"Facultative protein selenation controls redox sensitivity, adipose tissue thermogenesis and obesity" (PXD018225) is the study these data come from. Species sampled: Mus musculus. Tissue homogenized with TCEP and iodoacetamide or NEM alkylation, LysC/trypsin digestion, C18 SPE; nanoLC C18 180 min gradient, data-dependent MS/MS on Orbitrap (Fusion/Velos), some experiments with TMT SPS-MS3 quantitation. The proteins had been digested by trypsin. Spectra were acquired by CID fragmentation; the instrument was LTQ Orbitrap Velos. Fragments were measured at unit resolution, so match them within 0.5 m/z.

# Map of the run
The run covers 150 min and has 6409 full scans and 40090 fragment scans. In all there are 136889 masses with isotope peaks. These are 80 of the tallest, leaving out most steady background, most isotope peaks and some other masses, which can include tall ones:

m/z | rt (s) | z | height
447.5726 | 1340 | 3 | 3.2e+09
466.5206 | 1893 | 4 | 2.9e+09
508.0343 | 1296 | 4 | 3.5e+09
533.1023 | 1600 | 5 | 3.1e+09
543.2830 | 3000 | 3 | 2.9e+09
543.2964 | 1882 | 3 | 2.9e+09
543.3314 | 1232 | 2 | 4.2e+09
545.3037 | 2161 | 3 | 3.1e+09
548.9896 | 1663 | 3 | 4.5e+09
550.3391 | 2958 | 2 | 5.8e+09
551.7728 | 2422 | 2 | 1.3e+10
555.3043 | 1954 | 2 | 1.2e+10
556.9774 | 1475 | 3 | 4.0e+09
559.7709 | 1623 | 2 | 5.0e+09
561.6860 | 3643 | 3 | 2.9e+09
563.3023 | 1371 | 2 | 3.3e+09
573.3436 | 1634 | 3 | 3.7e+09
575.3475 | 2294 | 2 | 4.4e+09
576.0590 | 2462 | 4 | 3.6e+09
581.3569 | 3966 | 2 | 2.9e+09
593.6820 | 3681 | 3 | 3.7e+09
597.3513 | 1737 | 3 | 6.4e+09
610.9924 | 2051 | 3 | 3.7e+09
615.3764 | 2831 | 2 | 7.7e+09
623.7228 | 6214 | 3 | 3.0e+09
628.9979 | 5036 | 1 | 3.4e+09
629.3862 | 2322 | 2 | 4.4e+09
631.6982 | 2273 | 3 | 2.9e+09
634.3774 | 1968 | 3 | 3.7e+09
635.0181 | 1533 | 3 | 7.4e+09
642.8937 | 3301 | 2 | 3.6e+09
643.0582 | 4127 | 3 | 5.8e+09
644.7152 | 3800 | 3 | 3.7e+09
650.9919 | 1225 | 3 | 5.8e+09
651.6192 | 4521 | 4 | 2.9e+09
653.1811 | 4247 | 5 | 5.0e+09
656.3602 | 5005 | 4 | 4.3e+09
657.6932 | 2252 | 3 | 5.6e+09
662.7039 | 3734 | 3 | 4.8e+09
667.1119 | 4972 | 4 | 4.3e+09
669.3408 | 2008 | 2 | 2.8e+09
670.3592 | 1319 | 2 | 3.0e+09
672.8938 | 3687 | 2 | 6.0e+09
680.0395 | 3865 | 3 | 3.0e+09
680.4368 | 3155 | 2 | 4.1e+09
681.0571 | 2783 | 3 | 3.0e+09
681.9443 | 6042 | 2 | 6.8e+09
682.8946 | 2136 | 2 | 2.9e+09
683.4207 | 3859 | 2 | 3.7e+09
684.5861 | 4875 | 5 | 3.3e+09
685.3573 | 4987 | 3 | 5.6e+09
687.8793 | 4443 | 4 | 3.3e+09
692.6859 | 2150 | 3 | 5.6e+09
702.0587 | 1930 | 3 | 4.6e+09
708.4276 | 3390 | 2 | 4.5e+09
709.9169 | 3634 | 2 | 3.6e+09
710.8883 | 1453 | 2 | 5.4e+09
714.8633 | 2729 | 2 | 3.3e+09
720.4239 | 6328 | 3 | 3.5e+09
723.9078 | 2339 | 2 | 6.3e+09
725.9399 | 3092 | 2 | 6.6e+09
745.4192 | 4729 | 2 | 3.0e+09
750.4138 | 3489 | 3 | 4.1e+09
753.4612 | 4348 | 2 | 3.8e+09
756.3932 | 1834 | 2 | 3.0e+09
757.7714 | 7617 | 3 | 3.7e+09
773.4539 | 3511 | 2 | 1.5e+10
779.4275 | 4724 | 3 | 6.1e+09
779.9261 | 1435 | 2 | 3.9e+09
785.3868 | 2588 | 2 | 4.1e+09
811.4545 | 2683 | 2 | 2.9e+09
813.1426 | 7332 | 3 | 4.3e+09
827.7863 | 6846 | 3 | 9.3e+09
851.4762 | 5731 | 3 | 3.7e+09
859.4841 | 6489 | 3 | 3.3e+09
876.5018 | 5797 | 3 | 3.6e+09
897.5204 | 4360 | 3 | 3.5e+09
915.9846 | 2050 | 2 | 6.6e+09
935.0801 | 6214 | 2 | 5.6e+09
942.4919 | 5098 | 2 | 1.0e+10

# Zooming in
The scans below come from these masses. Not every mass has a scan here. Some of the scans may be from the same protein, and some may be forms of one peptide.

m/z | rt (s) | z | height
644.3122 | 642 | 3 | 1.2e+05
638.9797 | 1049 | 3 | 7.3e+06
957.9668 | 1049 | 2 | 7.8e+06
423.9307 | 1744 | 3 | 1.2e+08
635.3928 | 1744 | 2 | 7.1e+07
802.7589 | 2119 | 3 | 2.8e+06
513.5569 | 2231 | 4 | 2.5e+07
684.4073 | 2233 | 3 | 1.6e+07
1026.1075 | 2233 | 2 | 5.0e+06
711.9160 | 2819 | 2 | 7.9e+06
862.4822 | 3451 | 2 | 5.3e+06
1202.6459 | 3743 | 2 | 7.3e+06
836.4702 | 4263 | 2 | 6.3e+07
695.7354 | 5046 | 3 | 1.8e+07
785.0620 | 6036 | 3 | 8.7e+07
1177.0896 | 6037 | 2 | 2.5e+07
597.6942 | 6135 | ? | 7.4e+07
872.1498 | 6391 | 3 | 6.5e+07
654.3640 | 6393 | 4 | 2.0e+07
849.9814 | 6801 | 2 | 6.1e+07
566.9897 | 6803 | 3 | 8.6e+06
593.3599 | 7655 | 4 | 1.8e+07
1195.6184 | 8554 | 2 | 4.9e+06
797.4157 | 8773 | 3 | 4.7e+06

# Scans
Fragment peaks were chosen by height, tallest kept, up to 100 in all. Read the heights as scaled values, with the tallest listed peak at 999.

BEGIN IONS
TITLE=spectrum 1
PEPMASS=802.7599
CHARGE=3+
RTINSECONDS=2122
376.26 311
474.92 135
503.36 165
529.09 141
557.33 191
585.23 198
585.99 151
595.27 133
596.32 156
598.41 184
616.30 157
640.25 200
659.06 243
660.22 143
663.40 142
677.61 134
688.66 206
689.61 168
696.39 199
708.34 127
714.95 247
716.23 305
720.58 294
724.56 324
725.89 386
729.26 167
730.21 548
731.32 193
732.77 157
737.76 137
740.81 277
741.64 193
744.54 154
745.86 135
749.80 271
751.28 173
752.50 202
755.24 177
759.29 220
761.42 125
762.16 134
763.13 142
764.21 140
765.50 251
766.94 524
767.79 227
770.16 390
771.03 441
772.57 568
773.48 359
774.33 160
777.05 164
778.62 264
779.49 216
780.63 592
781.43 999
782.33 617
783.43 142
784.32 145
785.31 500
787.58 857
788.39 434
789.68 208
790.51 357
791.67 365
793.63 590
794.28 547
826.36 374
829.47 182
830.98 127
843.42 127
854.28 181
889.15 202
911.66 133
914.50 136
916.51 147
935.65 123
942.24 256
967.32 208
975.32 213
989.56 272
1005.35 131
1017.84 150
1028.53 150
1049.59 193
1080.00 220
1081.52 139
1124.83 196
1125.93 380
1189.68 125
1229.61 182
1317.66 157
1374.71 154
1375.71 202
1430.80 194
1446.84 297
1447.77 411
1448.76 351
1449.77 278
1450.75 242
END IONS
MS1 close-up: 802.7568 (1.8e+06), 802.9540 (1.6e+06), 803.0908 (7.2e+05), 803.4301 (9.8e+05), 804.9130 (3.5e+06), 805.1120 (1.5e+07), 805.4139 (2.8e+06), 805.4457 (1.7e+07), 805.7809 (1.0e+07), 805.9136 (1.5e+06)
Assignments: no assignments
Proposed peptides: none found

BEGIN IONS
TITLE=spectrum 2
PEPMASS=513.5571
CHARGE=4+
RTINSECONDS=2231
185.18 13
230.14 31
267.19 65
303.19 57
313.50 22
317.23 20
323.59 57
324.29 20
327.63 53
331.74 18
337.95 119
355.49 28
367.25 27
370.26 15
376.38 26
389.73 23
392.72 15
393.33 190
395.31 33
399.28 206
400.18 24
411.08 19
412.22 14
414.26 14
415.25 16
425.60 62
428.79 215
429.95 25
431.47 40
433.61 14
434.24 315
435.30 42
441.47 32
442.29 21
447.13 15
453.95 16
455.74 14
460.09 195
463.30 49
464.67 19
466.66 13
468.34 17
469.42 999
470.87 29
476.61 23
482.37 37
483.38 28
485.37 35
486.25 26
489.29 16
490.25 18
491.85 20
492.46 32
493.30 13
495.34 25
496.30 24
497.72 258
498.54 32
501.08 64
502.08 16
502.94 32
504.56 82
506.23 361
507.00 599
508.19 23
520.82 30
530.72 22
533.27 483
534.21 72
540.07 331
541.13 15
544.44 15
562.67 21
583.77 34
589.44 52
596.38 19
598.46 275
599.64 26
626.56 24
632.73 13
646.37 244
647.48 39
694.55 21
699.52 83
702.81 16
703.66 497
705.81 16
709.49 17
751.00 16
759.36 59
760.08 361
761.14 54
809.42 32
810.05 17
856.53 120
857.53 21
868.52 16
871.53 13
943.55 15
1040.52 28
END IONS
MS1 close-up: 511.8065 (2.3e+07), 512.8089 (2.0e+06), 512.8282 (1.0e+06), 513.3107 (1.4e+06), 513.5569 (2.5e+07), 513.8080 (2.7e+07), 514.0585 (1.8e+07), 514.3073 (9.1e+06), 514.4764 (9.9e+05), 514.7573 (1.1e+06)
Assignments: y2 +QR = 303.19, y3 +M = 434.24, y4 +V = 533.27, y4²⁺ = 267.19, y5 +I = 646.37, y6 +L = 759.36, y7 +P = 856.53, y7²⁺ = 428.79, y9 +PS = 1040.52, y9²⁺ = 520.82, y10²⁺ +K[+229.1629] = 699.52, b1 +[+229.1629]-H = 367.25, b4²⁺ +TWK[+229.1629] = 506.23, b6²⁺ +PS = 598.46, b6³⁺ = 399.28, b8²⁺ +PL = 703.66, b8³⁺ = 469.42, b9²⁺ +I = 760.08, b10³⁺ +V = 540.07, y3 M+1 = 435.30, y4 M+1 = 534.21, y5 M+1 = 647.48, y7 M+1 = 857.53
Proposed peptides:
1. [+229.1629]-HTWK[+229.1629]PSPLIVMQR (confident)

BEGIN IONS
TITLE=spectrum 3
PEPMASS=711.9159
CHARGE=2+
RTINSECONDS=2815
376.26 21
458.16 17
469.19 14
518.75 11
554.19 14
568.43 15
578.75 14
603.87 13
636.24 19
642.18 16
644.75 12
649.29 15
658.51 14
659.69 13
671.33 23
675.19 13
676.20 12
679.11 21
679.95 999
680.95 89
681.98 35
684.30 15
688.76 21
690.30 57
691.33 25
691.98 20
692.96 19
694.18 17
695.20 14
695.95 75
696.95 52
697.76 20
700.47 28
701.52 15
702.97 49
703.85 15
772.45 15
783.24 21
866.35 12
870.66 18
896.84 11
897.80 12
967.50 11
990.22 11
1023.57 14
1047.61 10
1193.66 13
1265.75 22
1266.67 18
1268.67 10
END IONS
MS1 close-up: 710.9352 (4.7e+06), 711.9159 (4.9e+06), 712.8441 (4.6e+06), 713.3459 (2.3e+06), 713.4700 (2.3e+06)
Assignments: y1 +K[+229.1629] = 376.26, p-H2O²⁺ = 702.97
Proposed peptides:
1. [+229.1629]-GLSM[+15.9949]NWLK[+229.1629] (probable)

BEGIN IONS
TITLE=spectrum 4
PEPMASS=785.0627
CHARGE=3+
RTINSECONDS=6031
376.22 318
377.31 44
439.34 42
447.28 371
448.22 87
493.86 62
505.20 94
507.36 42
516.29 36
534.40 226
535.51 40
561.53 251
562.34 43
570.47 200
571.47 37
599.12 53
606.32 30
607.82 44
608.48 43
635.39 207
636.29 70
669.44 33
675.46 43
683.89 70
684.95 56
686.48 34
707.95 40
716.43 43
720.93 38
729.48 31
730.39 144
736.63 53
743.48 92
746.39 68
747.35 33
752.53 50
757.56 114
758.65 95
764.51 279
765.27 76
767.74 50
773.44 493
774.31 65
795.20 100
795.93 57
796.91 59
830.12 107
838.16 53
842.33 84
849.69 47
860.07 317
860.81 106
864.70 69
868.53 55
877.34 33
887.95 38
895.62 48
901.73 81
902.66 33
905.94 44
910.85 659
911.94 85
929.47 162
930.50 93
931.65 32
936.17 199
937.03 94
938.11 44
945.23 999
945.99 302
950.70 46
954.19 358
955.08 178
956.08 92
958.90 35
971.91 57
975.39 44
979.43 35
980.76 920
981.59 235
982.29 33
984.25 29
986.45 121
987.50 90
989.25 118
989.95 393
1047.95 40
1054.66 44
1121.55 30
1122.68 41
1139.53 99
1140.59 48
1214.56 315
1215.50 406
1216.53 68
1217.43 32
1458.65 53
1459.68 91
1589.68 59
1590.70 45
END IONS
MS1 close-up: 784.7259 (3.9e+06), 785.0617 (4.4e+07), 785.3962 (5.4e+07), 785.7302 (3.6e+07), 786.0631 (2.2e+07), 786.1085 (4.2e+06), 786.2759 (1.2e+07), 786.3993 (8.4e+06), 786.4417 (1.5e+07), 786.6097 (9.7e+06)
Assignments: y1 +K[+229.1629] = 376.22, y2 +A = 447.28, y3 +S = 534.40, y4 +T = 635.39, y5 +E = 764.51, y8 +PFM = 1139.53, y8²⁺ = 570.47, b5 = 743.48, b6 +W = 929.47, b7 +G = 986.45, b8 +C[+125.0477] = 1214.56, b8²⁺ = 607.82, b10 +PF = 1458.65, b11 +M = 1589.68, b11²⁺ = 795.20, b12²⁺ +E = 860.07, b13²⁺ +T = 910.85, b14²⁺ +S = 954.19, b15²⁺ +A = 989.25, y3-H2O = 516.29, y5-H2O = 746.39, y8-H2O = 1121.55, y8-H2O²⁺ = 561.53, b14-H2O²⁺ = 945.23, b15-H2O²⁺ = 980.76, y1 M+1 = 377.31, y2 M+1 = 448.22, y3 M+1 = 535.51, y4 M+1 = 636.29, b6 M+1 = 930.50, b7 M+1 = 987.50, y8 M+1 = 1140.59, b11 M+1 = 1590.70
Proposed peptides:
1. [+229.1629]-ALAEEWGC[+125.0477]PFMETSAK[+229.1629] (confident)

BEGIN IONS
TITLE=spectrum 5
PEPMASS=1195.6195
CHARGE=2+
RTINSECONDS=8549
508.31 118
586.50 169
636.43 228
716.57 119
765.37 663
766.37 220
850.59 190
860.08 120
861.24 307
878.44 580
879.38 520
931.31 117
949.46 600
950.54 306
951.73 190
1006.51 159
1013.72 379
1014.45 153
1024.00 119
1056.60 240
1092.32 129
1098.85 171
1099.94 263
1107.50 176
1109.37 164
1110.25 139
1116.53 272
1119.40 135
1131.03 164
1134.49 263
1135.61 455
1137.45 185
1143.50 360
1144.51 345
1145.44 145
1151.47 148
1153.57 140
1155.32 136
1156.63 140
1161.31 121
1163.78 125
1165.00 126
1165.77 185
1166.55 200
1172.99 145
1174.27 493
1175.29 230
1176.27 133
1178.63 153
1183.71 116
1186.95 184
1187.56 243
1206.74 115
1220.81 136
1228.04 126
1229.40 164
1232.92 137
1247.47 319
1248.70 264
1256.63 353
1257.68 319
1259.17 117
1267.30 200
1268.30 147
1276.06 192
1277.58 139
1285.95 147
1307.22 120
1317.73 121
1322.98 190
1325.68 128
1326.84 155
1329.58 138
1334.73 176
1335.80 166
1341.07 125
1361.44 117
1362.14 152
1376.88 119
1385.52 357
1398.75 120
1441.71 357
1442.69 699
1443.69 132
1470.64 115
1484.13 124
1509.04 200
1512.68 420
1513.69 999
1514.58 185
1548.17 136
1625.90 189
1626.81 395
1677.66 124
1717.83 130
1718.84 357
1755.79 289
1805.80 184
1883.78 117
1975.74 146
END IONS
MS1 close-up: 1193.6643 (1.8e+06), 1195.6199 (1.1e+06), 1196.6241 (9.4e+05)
Assignments: y8 = 1056.60, y9 +S = 1143.50, y10 +L = 1256.63, y12 +GQ = 1441.71, y13 +A = 1512.68, y14 +I = 1625.90, b2 +[+229.1629]-DY = 508.31, b3 +Q = 636.43, b4 +E = 765.37, b5 +I = 878.44, b6 +A = 949.46, b7 +G = 1006.51, b8 +Q = 1134.49, b9 +L = 1247.47, b10 +S = 1334.73, b8-H2O = 1116.53, b4 M+1 = 766.37, b6 M+1 = 950.54, y10 M+1 = 1257.68, b10 M+1 = 1335.80
Proposed peptides:
1. [+229.1629]-DYQEIAGQLSC[+125.0477]LEAVLQR (confident)

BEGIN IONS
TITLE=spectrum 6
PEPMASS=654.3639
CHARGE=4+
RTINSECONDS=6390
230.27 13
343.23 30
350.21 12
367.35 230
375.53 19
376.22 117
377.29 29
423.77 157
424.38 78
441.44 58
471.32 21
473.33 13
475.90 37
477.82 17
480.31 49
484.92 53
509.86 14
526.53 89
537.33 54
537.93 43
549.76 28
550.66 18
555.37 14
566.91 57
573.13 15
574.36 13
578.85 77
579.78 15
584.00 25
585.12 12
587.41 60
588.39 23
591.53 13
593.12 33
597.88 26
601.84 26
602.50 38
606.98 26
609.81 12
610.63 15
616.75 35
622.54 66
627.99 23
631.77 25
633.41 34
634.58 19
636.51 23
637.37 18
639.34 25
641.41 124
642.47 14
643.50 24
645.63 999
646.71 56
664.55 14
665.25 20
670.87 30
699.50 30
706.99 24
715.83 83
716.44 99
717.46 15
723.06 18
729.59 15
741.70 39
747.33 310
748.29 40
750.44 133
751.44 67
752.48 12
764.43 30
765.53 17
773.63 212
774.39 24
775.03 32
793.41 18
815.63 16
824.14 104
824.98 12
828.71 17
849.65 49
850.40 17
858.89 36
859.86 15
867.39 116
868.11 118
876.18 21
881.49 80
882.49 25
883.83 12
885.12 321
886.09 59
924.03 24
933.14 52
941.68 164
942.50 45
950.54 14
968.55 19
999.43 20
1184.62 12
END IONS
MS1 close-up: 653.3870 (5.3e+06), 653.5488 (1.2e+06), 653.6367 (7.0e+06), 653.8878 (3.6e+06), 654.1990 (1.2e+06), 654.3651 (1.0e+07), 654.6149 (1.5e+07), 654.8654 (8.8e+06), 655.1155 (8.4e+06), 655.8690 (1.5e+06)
Assignments: y1 +K[+229.1629] = 376.22, y2²⁺ +K[+229.1629] = 367.35, y3²⁺ +L = 423.77, y7²⁺ = 715.83, y8²⁺ +D = 773.63, y9²⁺ +T = 824.14, y10²⁺ +S = 867.39, b1 +[+229.1629]-I = 343.23, b3 +PF = 587.41, b4 +Y = 750.44, b5 +M = 881.49, b12²⁺ = 885.12, b7-H2O²⁺ = 526.53, b13²⁺ or y4-H2O = 941.68, y1 M+1 = 377.29, b3 M+1 = 588.39, b4 M+1 = 751.44, b5 M+1 = 882.49
Proposed peptides:
1. [+229.1629]-IPFYMSTDC[+125.0477]ENLLK[+229.1629]K[+229.1629] (confident)

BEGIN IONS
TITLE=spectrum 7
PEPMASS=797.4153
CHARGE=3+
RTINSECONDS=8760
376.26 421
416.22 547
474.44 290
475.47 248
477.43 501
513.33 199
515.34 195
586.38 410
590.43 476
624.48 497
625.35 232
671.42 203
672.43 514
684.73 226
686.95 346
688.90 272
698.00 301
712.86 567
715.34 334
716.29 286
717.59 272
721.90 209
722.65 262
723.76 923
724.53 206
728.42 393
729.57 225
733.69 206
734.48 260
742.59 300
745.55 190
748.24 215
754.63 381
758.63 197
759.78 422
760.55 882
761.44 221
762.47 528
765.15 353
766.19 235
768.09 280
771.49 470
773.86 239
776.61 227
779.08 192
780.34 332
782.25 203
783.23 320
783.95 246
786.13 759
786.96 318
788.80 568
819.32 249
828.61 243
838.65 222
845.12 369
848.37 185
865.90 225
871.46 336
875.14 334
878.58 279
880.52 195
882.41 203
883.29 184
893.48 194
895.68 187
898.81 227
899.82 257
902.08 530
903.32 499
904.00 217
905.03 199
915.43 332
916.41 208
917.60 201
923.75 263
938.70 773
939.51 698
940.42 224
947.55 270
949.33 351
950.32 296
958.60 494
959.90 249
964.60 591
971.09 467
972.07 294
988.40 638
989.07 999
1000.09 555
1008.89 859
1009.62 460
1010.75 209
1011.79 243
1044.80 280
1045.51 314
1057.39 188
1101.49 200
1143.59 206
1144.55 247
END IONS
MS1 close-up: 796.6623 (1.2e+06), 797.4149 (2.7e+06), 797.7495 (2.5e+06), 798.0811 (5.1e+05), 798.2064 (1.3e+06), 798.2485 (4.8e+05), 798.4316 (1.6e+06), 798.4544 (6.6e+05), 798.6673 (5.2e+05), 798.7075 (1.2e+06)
Assignments: y3 +LQR = 416.22, y4 +V = 515.34, y5 +A = 586.38, y6 +E = 715.34, y7 +L = 828.61, y9 +SC[+125.0477] = 1143.59, b9²⁺ = 624.48, b12²⁺ +SC[+125.0477]L = 838.65, b14²⁺ +EA = 938.70, b16²⁺ +VL = 1044.80, b15²⁺ or b7-H2O = 988.40
Proposed peptides:
1. [+229.1629]-DYQEIAGQLSC[+125.0477]LEAVLQR (probable)

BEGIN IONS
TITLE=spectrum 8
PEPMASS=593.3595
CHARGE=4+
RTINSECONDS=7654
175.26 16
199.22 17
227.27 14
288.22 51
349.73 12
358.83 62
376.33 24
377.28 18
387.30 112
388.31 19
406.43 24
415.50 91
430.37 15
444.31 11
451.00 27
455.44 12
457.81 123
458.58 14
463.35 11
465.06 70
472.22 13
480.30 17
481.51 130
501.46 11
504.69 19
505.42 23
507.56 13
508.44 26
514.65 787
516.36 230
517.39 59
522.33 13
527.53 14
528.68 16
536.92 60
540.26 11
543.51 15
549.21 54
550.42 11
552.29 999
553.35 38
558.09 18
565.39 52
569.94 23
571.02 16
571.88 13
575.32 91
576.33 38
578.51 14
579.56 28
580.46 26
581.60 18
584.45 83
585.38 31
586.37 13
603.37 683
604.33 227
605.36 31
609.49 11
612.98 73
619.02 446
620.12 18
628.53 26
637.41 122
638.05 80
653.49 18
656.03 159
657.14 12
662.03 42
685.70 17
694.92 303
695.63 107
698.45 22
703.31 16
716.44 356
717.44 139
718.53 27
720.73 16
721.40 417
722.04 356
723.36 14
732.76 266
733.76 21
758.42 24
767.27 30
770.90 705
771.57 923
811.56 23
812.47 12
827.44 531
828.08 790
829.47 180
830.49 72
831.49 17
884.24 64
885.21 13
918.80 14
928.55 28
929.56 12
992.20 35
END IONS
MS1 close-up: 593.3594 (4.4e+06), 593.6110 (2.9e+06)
Assignments: y2 +LR = 288.22, y3 +V = 387.30, y4 +E = 516.36, y5 +S = 603.37, y6 +I = 716.44, y6²⁺ = 358.83, y7 +L = 829.47, y7²⁺ = 415.50, y8 +V = 928.55, y8²⁺ = 465.06, b4²⁺ = 451.00, b7²⁺ +EED = 637.41, b9²⁺ +PA = 721.40, b10²⁺ +V = 770.90, b11²⁺ +L = 827.44, b12²⁺ +I = 884.24, b14²⁺ +SE = 992.20, y6-H2O = 698.45, y7-H2O = 811.56, y3 M+1 = 388.31, y4 M+1 = 517.39, y5 M+1 = 604.33, y6 M+1 = 717.44, y7-H2O M+1 = 812.47, y7 M+1 = 830.49, y8 M+1 = 929.56
Proposed peptides:
1. [+229.1629]-SLLK[+229.1629]EEDPAVLISEVLR with an M+1 precursor (confident)

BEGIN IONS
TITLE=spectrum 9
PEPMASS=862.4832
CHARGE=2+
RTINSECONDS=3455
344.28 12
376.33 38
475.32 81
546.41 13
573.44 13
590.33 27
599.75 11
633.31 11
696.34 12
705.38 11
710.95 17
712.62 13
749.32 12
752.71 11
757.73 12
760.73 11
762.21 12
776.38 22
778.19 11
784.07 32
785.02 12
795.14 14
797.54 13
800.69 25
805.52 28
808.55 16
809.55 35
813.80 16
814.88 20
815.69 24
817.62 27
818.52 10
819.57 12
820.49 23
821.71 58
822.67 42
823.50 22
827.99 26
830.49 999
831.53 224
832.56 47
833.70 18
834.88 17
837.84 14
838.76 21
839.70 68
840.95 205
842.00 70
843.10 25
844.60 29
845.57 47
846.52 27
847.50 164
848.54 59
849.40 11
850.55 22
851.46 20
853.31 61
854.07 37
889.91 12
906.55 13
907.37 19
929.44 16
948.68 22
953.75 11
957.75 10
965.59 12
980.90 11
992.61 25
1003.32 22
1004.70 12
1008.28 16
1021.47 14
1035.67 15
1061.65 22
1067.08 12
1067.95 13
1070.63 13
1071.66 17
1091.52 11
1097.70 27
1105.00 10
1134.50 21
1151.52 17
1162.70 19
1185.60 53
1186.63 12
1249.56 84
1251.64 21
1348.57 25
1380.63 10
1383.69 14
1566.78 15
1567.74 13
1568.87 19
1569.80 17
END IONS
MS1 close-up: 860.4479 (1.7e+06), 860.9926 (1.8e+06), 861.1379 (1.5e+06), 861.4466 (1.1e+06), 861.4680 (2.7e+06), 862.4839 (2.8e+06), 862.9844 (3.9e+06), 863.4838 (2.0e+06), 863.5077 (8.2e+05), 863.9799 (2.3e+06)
Assignments: y1 +K[+229.1629] = 376.33, y2 +V = 475.32, y3 +D = 590.33, y5 +NL = 817.62, y7 +LM = 1061.65, b5 = 776.38, b8 +MNL = 1134.50, b9 +D = 1249.56, b10 +V = 1348.57, y5 M+1 = 818.52
Proposed peptides:
1. [+229.1629]-NAM[+15.9949]TLMNLDVK[+229.1629] (probable)

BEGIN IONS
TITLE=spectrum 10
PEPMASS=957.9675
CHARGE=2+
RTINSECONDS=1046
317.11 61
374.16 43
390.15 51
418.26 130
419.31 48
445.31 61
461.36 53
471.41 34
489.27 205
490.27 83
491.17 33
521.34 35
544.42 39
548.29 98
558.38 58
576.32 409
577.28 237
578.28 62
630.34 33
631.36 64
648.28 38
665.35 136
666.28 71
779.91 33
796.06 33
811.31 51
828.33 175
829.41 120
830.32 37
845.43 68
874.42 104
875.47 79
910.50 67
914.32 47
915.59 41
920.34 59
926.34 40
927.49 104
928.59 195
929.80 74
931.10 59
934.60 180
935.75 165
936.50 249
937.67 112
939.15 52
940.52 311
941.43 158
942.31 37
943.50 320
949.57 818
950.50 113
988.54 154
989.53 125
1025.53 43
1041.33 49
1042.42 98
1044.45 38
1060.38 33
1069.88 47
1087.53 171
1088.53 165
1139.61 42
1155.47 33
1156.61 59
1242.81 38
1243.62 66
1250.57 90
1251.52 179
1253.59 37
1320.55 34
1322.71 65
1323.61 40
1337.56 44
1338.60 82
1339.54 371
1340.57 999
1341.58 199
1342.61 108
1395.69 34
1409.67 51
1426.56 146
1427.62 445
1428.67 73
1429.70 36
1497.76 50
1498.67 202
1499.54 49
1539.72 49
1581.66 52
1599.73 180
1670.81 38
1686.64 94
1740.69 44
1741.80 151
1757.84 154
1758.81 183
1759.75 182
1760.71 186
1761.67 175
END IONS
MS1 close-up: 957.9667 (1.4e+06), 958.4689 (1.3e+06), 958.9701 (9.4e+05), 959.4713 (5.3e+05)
Assignments: y7 = 665.35, y8 +Y = 828.33, y9 +V = 927.49, y11 +NN = 1155.47, y13 +PS = 1339.54, y14 +S = 1426.56, y15 +A = 1497.76, b1 +[+229.1629]-S = 317.11, b2 +T = 418.26, b3 +A = 489.27, b4 +S = 576.32, b7 +PSN = 874.42, b8 +N = 988.54, b9 +V = 1087.53, b10 +Y = 1250.57, b11 +S = 1337.56, b16 = 1740.69, y7-NH3 = 648.28, y8-NH3 = 811.31, y14-NH3 = 1409.67, y16-NH3 = 1581.66, b4-H2O = 558.38, b11-NH3 = 1320.55, a2 = 390.15, a3 = 461.36, a4 = 548.29, b2 M+1 = 419.31, b3 M+1 = 490.27, y7 M+1 = 666.28, y8 M+1 = 829.41
Proposed peptides:
1. [+229.1629]-STASPSNNVYSGGSMAR (confident)

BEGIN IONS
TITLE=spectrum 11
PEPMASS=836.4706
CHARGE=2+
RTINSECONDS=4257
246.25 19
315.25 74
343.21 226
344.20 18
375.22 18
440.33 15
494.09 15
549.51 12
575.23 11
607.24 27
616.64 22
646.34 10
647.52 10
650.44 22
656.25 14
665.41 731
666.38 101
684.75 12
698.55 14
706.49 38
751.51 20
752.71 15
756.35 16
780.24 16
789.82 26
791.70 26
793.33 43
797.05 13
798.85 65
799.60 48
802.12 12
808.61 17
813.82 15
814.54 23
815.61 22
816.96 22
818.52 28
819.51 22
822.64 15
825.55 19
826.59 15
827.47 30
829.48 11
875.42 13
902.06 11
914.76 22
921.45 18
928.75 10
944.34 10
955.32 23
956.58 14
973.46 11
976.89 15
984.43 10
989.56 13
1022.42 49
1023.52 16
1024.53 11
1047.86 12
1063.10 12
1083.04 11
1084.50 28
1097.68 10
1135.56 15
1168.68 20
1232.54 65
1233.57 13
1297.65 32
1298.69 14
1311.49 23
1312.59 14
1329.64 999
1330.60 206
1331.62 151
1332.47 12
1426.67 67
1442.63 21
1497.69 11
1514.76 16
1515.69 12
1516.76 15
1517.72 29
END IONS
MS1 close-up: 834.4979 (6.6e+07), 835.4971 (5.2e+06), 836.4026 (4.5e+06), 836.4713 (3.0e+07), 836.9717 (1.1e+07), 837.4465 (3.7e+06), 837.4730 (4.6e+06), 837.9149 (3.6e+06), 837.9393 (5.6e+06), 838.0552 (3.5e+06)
Assignments: y7 = 793.33, y9 +TQ = 1022.42, y11 +PI = 1232.54, y12 +P = 1329.64, y12²⁺ = 665.41, b1 +[+229.1629]-L = 343.21, b4 +PPI = 650.44, b5 +T = 751.51, b9 = 1168.68, b10 +E = 1297.65, b11 +E = 1426.67, y12-H2O = 1311.49, a1 = 315.25, p-H2O²⁺ = 827.47, y9 M+1 = 1023.52, y11 M+1 = 1233.57, b10 M+1 = 1298.69, y12 M+1 = 1330.60
Proposed peptides:
1. [+229.1629]-LPPITQFAAEEAR (confident)

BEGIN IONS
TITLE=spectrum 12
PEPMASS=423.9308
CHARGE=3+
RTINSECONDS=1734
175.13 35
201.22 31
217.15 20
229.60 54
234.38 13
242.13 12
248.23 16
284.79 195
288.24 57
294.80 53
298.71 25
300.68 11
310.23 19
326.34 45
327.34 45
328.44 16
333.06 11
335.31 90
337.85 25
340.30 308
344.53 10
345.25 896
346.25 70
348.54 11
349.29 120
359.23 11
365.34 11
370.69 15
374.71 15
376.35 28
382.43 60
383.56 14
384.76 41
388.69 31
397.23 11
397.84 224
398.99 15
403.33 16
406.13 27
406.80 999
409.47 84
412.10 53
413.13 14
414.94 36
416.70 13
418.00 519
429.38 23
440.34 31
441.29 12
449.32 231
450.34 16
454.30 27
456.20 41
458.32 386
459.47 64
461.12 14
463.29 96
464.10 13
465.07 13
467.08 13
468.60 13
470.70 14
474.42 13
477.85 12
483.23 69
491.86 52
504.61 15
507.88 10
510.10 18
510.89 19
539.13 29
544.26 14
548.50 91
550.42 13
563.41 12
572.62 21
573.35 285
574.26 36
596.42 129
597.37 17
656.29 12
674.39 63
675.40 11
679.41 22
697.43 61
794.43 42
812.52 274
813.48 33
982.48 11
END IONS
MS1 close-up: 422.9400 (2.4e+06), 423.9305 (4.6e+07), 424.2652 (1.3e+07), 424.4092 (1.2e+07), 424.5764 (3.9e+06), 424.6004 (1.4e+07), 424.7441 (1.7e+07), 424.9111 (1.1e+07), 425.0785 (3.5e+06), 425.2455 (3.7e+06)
Assignments: y1 +R = 175.13, y3 +VA = 345.25, y4 +I = 458.32, y6 +ES = 674.39, y6²⁺ = 337.85, b4 = 596.42, b6 +ES = 812.52, b6²⁺ = 406.80, b7²⁺ +I = 463.29, b9²⁺ +VA = 548.50, y4-H2O = 440.34, b6-H2O = 794.43, b6-H2O²⁺ = 397.84, b7-H2O²⁺ = 454.30, p-H2O³⁺ = 418.00, y4-H2O M+1 = 441.29, y4 M+1 = 459.47, b4 M+1 = 597.37, y6 M+1 = 675.40, b6 M+1 = 813.48
Proposed peptides:
1. [+229.1629]-GPVLESIVAR (confident)

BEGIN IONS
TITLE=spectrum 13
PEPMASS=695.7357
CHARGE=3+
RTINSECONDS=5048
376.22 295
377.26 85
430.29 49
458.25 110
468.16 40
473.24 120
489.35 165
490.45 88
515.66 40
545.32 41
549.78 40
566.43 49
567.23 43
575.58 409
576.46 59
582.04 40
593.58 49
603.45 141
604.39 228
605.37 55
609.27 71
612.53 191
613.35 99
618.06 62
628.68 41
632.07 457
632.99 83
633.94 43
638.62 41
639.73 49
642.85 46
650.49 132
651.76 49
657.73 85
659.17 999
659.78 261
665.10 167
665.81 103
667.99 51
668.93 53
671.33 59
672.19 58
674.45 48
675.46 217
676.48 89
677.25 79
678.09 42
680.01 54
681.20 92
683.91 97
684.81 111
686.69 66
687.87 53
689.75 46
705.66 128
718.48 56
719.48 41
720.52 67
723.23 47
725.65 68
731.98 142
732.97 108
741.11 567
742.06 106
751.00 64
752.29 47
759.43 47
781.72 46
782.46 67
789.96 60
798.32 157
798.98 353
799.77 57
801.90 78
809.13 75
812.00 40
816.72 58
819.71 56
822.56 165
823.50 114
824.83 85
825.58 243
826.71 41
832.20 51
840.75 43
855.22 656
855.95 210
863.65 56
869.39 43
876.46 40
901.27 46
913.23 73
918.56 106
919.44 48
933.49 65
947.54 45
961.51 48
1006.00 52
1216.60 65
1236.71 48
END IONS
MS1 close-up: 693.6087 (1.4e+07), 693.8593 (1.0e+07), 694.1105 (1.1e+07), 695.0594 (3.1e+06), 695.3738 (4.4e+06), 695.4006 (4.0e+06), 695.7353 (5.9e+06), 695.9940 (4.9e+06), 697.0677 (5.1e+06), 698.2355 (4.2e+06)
Assignments: y1 +K[+229.1629] = 376.22, y2 +I = 489.35, y3 +D = 604.39, y4 +A = 675.46, y5 +F = 822.56, y9 = 1236.71, b7 = 947.54, b9²⁺ +SD = 575.58, b10²⁺ +L = 632.07, b11²⁺ +F = 705.66, b12²⁺ +A = 741.11, b13²⁺ +D = 798.32, b14²⁺ +I = 855.22, y6-NH3 = 918.56, b12-H2O²⁺ = 731.98, y1 M+1 = 377.26, y3 M+1 = 605.37, y4 M+1 = 676.48, y6-NH3 M+1 = 919.44
Proposed peptides:
1. [+229.1629]-HTPPSVVSDLFADIK[+229.1629] with an M+1 precursor (confident)

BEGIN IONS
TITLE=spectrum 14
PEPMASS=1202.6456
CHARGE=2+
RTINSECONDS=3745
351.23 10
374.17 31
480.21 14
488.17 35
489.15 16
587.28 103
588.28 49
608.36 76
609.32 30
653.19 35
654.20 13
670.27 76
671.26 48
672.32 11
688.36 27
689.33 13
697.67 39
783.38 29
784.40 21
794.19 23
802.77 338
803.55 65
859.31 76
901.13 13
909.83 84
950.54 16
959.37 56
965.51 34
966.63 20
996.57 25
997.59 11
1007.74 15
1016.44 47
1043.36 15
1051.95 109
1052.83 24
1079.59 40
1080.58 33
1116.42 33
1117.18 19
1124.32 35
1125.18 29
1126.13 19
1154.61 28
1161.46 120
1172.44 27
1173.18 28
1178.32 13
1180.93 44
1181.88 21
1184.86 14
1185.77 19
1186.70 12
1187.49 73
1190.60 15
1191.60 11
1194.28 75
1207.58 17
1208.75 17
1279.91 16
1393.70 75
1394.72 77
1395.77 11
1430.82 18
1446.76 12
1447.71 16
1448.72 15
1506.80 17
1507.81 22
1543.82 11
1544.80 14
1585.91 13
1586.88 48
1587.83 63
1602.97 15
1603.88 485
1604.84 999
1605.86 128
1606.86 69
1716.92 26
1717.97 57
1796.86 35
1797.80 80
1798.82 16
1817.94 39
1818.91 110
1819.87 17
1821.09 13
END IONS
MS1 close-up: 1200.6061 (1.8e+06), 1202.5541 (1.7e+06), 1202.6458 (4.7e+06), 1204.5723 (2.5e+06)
Assignments: y6 = 608.36, y7 +K[+229.1629] = 965.51, y8 +N = 1079.59, y10 +WQ = 1393.70, y10²⁺ = 697.67, y12 +PI = 1603.88, y12²⁺ = 802.77, y13 +I = 1716.92, y14 +T = 1817.94, y14²⁺ = 909.83, y17²⁺ +ANV = 1051.95, y18²⁺ +E = 1116.42, b4 = 488.17, b5 +V = 587.28, b6 +T = 688.36, b13 = 1796.86, y12-NH3 = 1586.88, b6-H2O = 670.27, b7-H2O = 783.38, b5 M+1 = 588.28, y6 M+1 = 609.32, b6 M+1 = 689.33, y7 M+1 = 966.63, y8 M+1 = 1080.58, y10 M+1 = 1394.72
Proposed peptides:
1. [+42.0106]-MEANVTIPIWQNK[+229.1629]PHGAAR (confident)

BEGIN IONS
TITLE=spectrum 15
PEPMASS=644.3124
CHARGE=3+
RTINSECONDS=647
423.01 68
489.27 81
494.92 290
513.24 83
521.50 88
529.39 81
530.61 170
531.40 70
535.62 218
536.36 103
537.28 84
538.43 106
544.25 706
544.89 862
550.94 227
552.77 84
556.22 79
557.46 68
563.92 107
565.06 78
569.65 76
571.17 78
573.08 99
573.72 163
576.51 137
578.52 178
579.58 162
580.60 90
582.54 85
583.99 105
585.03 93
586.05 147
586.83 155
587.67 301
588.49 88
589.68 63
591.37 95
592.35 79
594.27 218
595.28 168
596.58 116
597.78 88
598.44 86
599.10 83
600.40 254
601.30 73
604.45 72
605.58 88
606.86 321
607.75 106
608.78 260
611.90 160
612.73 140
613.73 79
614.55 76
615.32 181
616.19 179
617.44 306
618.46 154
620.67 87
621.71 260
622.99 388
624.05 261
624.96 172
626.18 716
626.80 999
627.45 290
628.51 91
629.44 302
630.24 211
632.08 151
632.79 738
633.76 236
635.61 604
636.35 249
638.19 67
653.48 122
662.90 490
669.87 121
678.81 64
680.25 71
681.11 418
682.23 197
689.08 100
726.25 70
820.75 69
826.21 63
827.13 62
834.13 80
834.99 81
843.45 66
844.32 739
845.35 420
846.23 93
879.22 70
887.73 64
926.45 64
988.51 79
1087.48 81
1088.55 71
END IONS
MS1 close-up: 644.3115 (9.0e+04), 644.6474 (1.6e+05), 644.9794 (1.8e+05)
Relative to scan 10, the neutral mass is about 15.99 Da heavier. Recurring here: that scan's b3, b8 and b9. Moved by the same mass: that scan's y7 to 681.11, y8 to 844.32.
Assignments: y6 = 594.27, y7 +S = 681.11, y8 +Y = 844.32, y10²⁺ +NV = 529.39, b3 +[+229.1629]-STA = 489.27, b8 = 988.51, b8²⁺ = 494.92, b9 +V = 1087.48, b9²⁺ = 544.25, b10²⁺ +Y = 626.18, b15²⁺ = 843.45, y7 M+1 = 682.23, y8 M+1 = 845.35, b9 M+1 = 1088.55
Proposed peptides:
1. [+229.1629]-STASPSNNVYSGGSM[+15.9949]AR (probable)

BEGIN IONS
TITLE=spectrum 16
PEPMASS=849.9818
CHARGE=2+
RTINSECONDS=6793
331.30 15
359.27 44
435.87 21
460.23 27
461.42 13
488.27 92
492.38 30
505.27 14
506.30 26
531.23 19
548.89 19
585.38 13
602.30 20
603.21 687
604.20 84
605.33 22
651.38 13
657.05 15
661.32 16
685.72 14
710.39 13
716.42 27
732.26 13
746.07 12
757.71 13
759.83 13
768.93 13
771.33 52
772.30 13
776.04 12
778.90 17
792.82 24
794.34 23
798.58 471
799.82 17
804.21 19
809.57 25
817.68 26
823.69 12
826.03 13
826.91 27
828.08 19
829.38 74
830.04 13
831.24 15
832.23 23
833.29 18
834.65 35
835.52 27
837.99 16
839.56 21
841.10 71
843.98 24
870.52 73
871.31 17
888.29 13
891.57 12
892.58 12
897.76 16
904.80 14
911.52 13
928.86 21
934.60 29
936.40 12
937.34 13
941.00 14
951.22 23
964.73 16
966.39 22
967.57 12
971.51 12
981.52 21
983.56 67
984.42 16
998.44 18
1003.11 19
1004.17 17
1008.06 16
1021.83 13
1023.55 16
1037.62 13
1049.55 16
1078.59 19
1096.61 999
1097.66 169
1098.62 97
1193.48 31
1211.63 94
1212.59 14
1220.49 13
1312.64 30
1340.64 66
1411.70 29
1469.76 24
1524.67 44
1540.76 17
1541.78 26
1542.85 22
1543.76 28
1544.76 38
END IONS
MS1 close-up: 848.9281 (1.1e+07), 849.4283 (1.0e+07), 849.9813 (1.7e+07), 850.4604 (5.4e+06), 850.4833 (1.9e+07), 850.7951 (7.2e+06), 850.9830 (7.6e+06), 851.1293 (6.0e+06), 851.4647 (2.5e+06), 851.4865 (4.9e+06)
Assignments: y6 = 716.42, y7 +L = 829.38, y10 +PAV = 1096.61, y11 +D = 1211.63, y12 +E = 1340.64, b1 +[+229.1629]-E = 359.27, b2 +E = 488.27, b5 +DPA = 771.33, b6 +V = 870.52, b7 +L = 983.56, b10 +ISE = 1312.64, b11 +V = 1411.70, b12 +L = 1524.67, y9-H2O = 981.52, a2 = 460.23, y5 or b3 = 603.21, p-H2O²⁺ = 841.10, b5 M+1 = 772.30, b7 M+1 = 984.42, y10 M+1 = 1097.66, y11 M+1 = 1212.59
Proposed peptides:
1. [+229.1629]-EEDPAVLISEVLR (confident)

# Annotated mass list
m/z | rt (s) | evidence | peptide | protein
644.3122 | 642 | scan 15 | [+229.1629]-STASPSNNVYSGGSM[+15.9949]AR | Mark1
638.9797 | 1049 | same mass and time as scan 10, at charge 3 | [+229.1629]-STASPSNNVYSGGSMAR | Mark1
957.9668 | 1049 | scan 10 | [+229.1629]-STASPSNNVYSGGSMAR | Mark1
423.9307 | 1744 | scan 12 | [+229.1629]-GPVLESIVAR | Ascc3
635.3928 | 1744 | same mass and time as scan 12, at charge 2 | [+229.1629]-GPVLESIVAR | Ascc3
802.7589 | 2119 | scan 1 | unassigned | -
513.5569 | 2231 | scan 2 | [+229.1629]-HTWK[+229.1629]PSPLIVMQR | Mtfr1l
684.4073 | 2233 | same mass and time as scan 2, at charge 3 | [+229.1629]-HTWK[+229.1629]PSPLIVMQR | Mtfr1l
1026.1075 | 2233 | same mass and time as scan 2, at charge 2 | [+229.1629]-HTWK[+229.1629]PSPLIVMQR | Mtfr1l
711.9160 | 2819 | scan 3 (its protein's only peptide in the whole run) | [+229.1629]-GLSM[+15.9949]NWLK[+229.1629] | Slc25a42 (rests on one peptide)
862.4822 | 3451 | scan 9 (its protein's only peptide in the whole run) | [+229.1629]-NAM[+15.9949]TLMNLDVK[+229.1629] | Parp3 (rests on one peptide)
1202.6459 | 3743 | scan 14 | [+42.0106]-MEANVTIPIWQNK[+229.1629]PHGAAR | Mtfr1l
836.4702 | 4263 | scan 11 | [+229.1629]-LPPITQFAAEEAR | Wdr36
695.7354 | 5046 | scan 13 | [+229.1629]-HTPPSVVSDLFADIK[+229.1629] with an M+1 precursor | Syne2
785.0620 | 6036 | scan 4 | [+229.1629]-ALAEEWGC[+125.0477]PFMETSAK[+229.1629] | Rap2a
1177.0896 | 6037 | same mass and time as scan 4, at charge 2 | [+229.1629]-ALAEEWGC[+125.0477]PFMETSAK[+229.1629] | Rap2a
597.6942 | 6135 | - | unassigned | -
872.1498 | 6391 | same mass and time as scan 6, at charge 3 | [+229.1629]-IPFYMSTDC[+125.0477]ENLLK[+229.1629]K[+229.1629] | Mark1 (or a close relative)
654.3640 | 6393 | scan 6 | [+229.1629]-IPFYMSTDC[+125.0477]ENLLK[+229.1629]K[+229.1629] | Mark1 (or a close relative)
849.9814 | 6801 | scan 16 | [+229.1629]-EEDPAVLISEVLR | Mtfr1l
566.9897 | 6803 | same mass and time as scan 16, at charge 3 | [+229.1629]-EEDPAVLISEVLR | Mtfr1l
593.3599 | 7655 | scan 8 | [+229.1629]-SLLK[+229.1629]EEDPAVLISEVLR with an M+1 precursor | Mtfr1l
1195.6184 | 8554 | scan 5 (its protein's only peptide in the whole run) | [+229.1629]-DYQEIAGQLSC[+125.0477]LEAVLQR | Pml (rests on one peptide)
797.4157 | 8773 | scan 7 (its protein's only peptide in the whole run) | [+229.1629]-DYQEIAGQLSC[+125.0477]LEAVLQR | Pml (rests on one peptide)

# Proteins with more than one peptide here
- Scans 2, 8, 14 and 16: 4 peptides of Mitochondrial fission regulator 1-like (Mtfr1l, Q9CWE0). These scans cover residues 1-19, 85-97 and 258-274 of its 289 residues.
- Scans 6, 10 and 15: 2 peptides of Serine/threonine-protein kinase MARK1 (Mark1, Q8VHJ5). These scans cover residues 276-290 and 485-501 of its 795 residues. 1 of the peptides could also come from a close relative.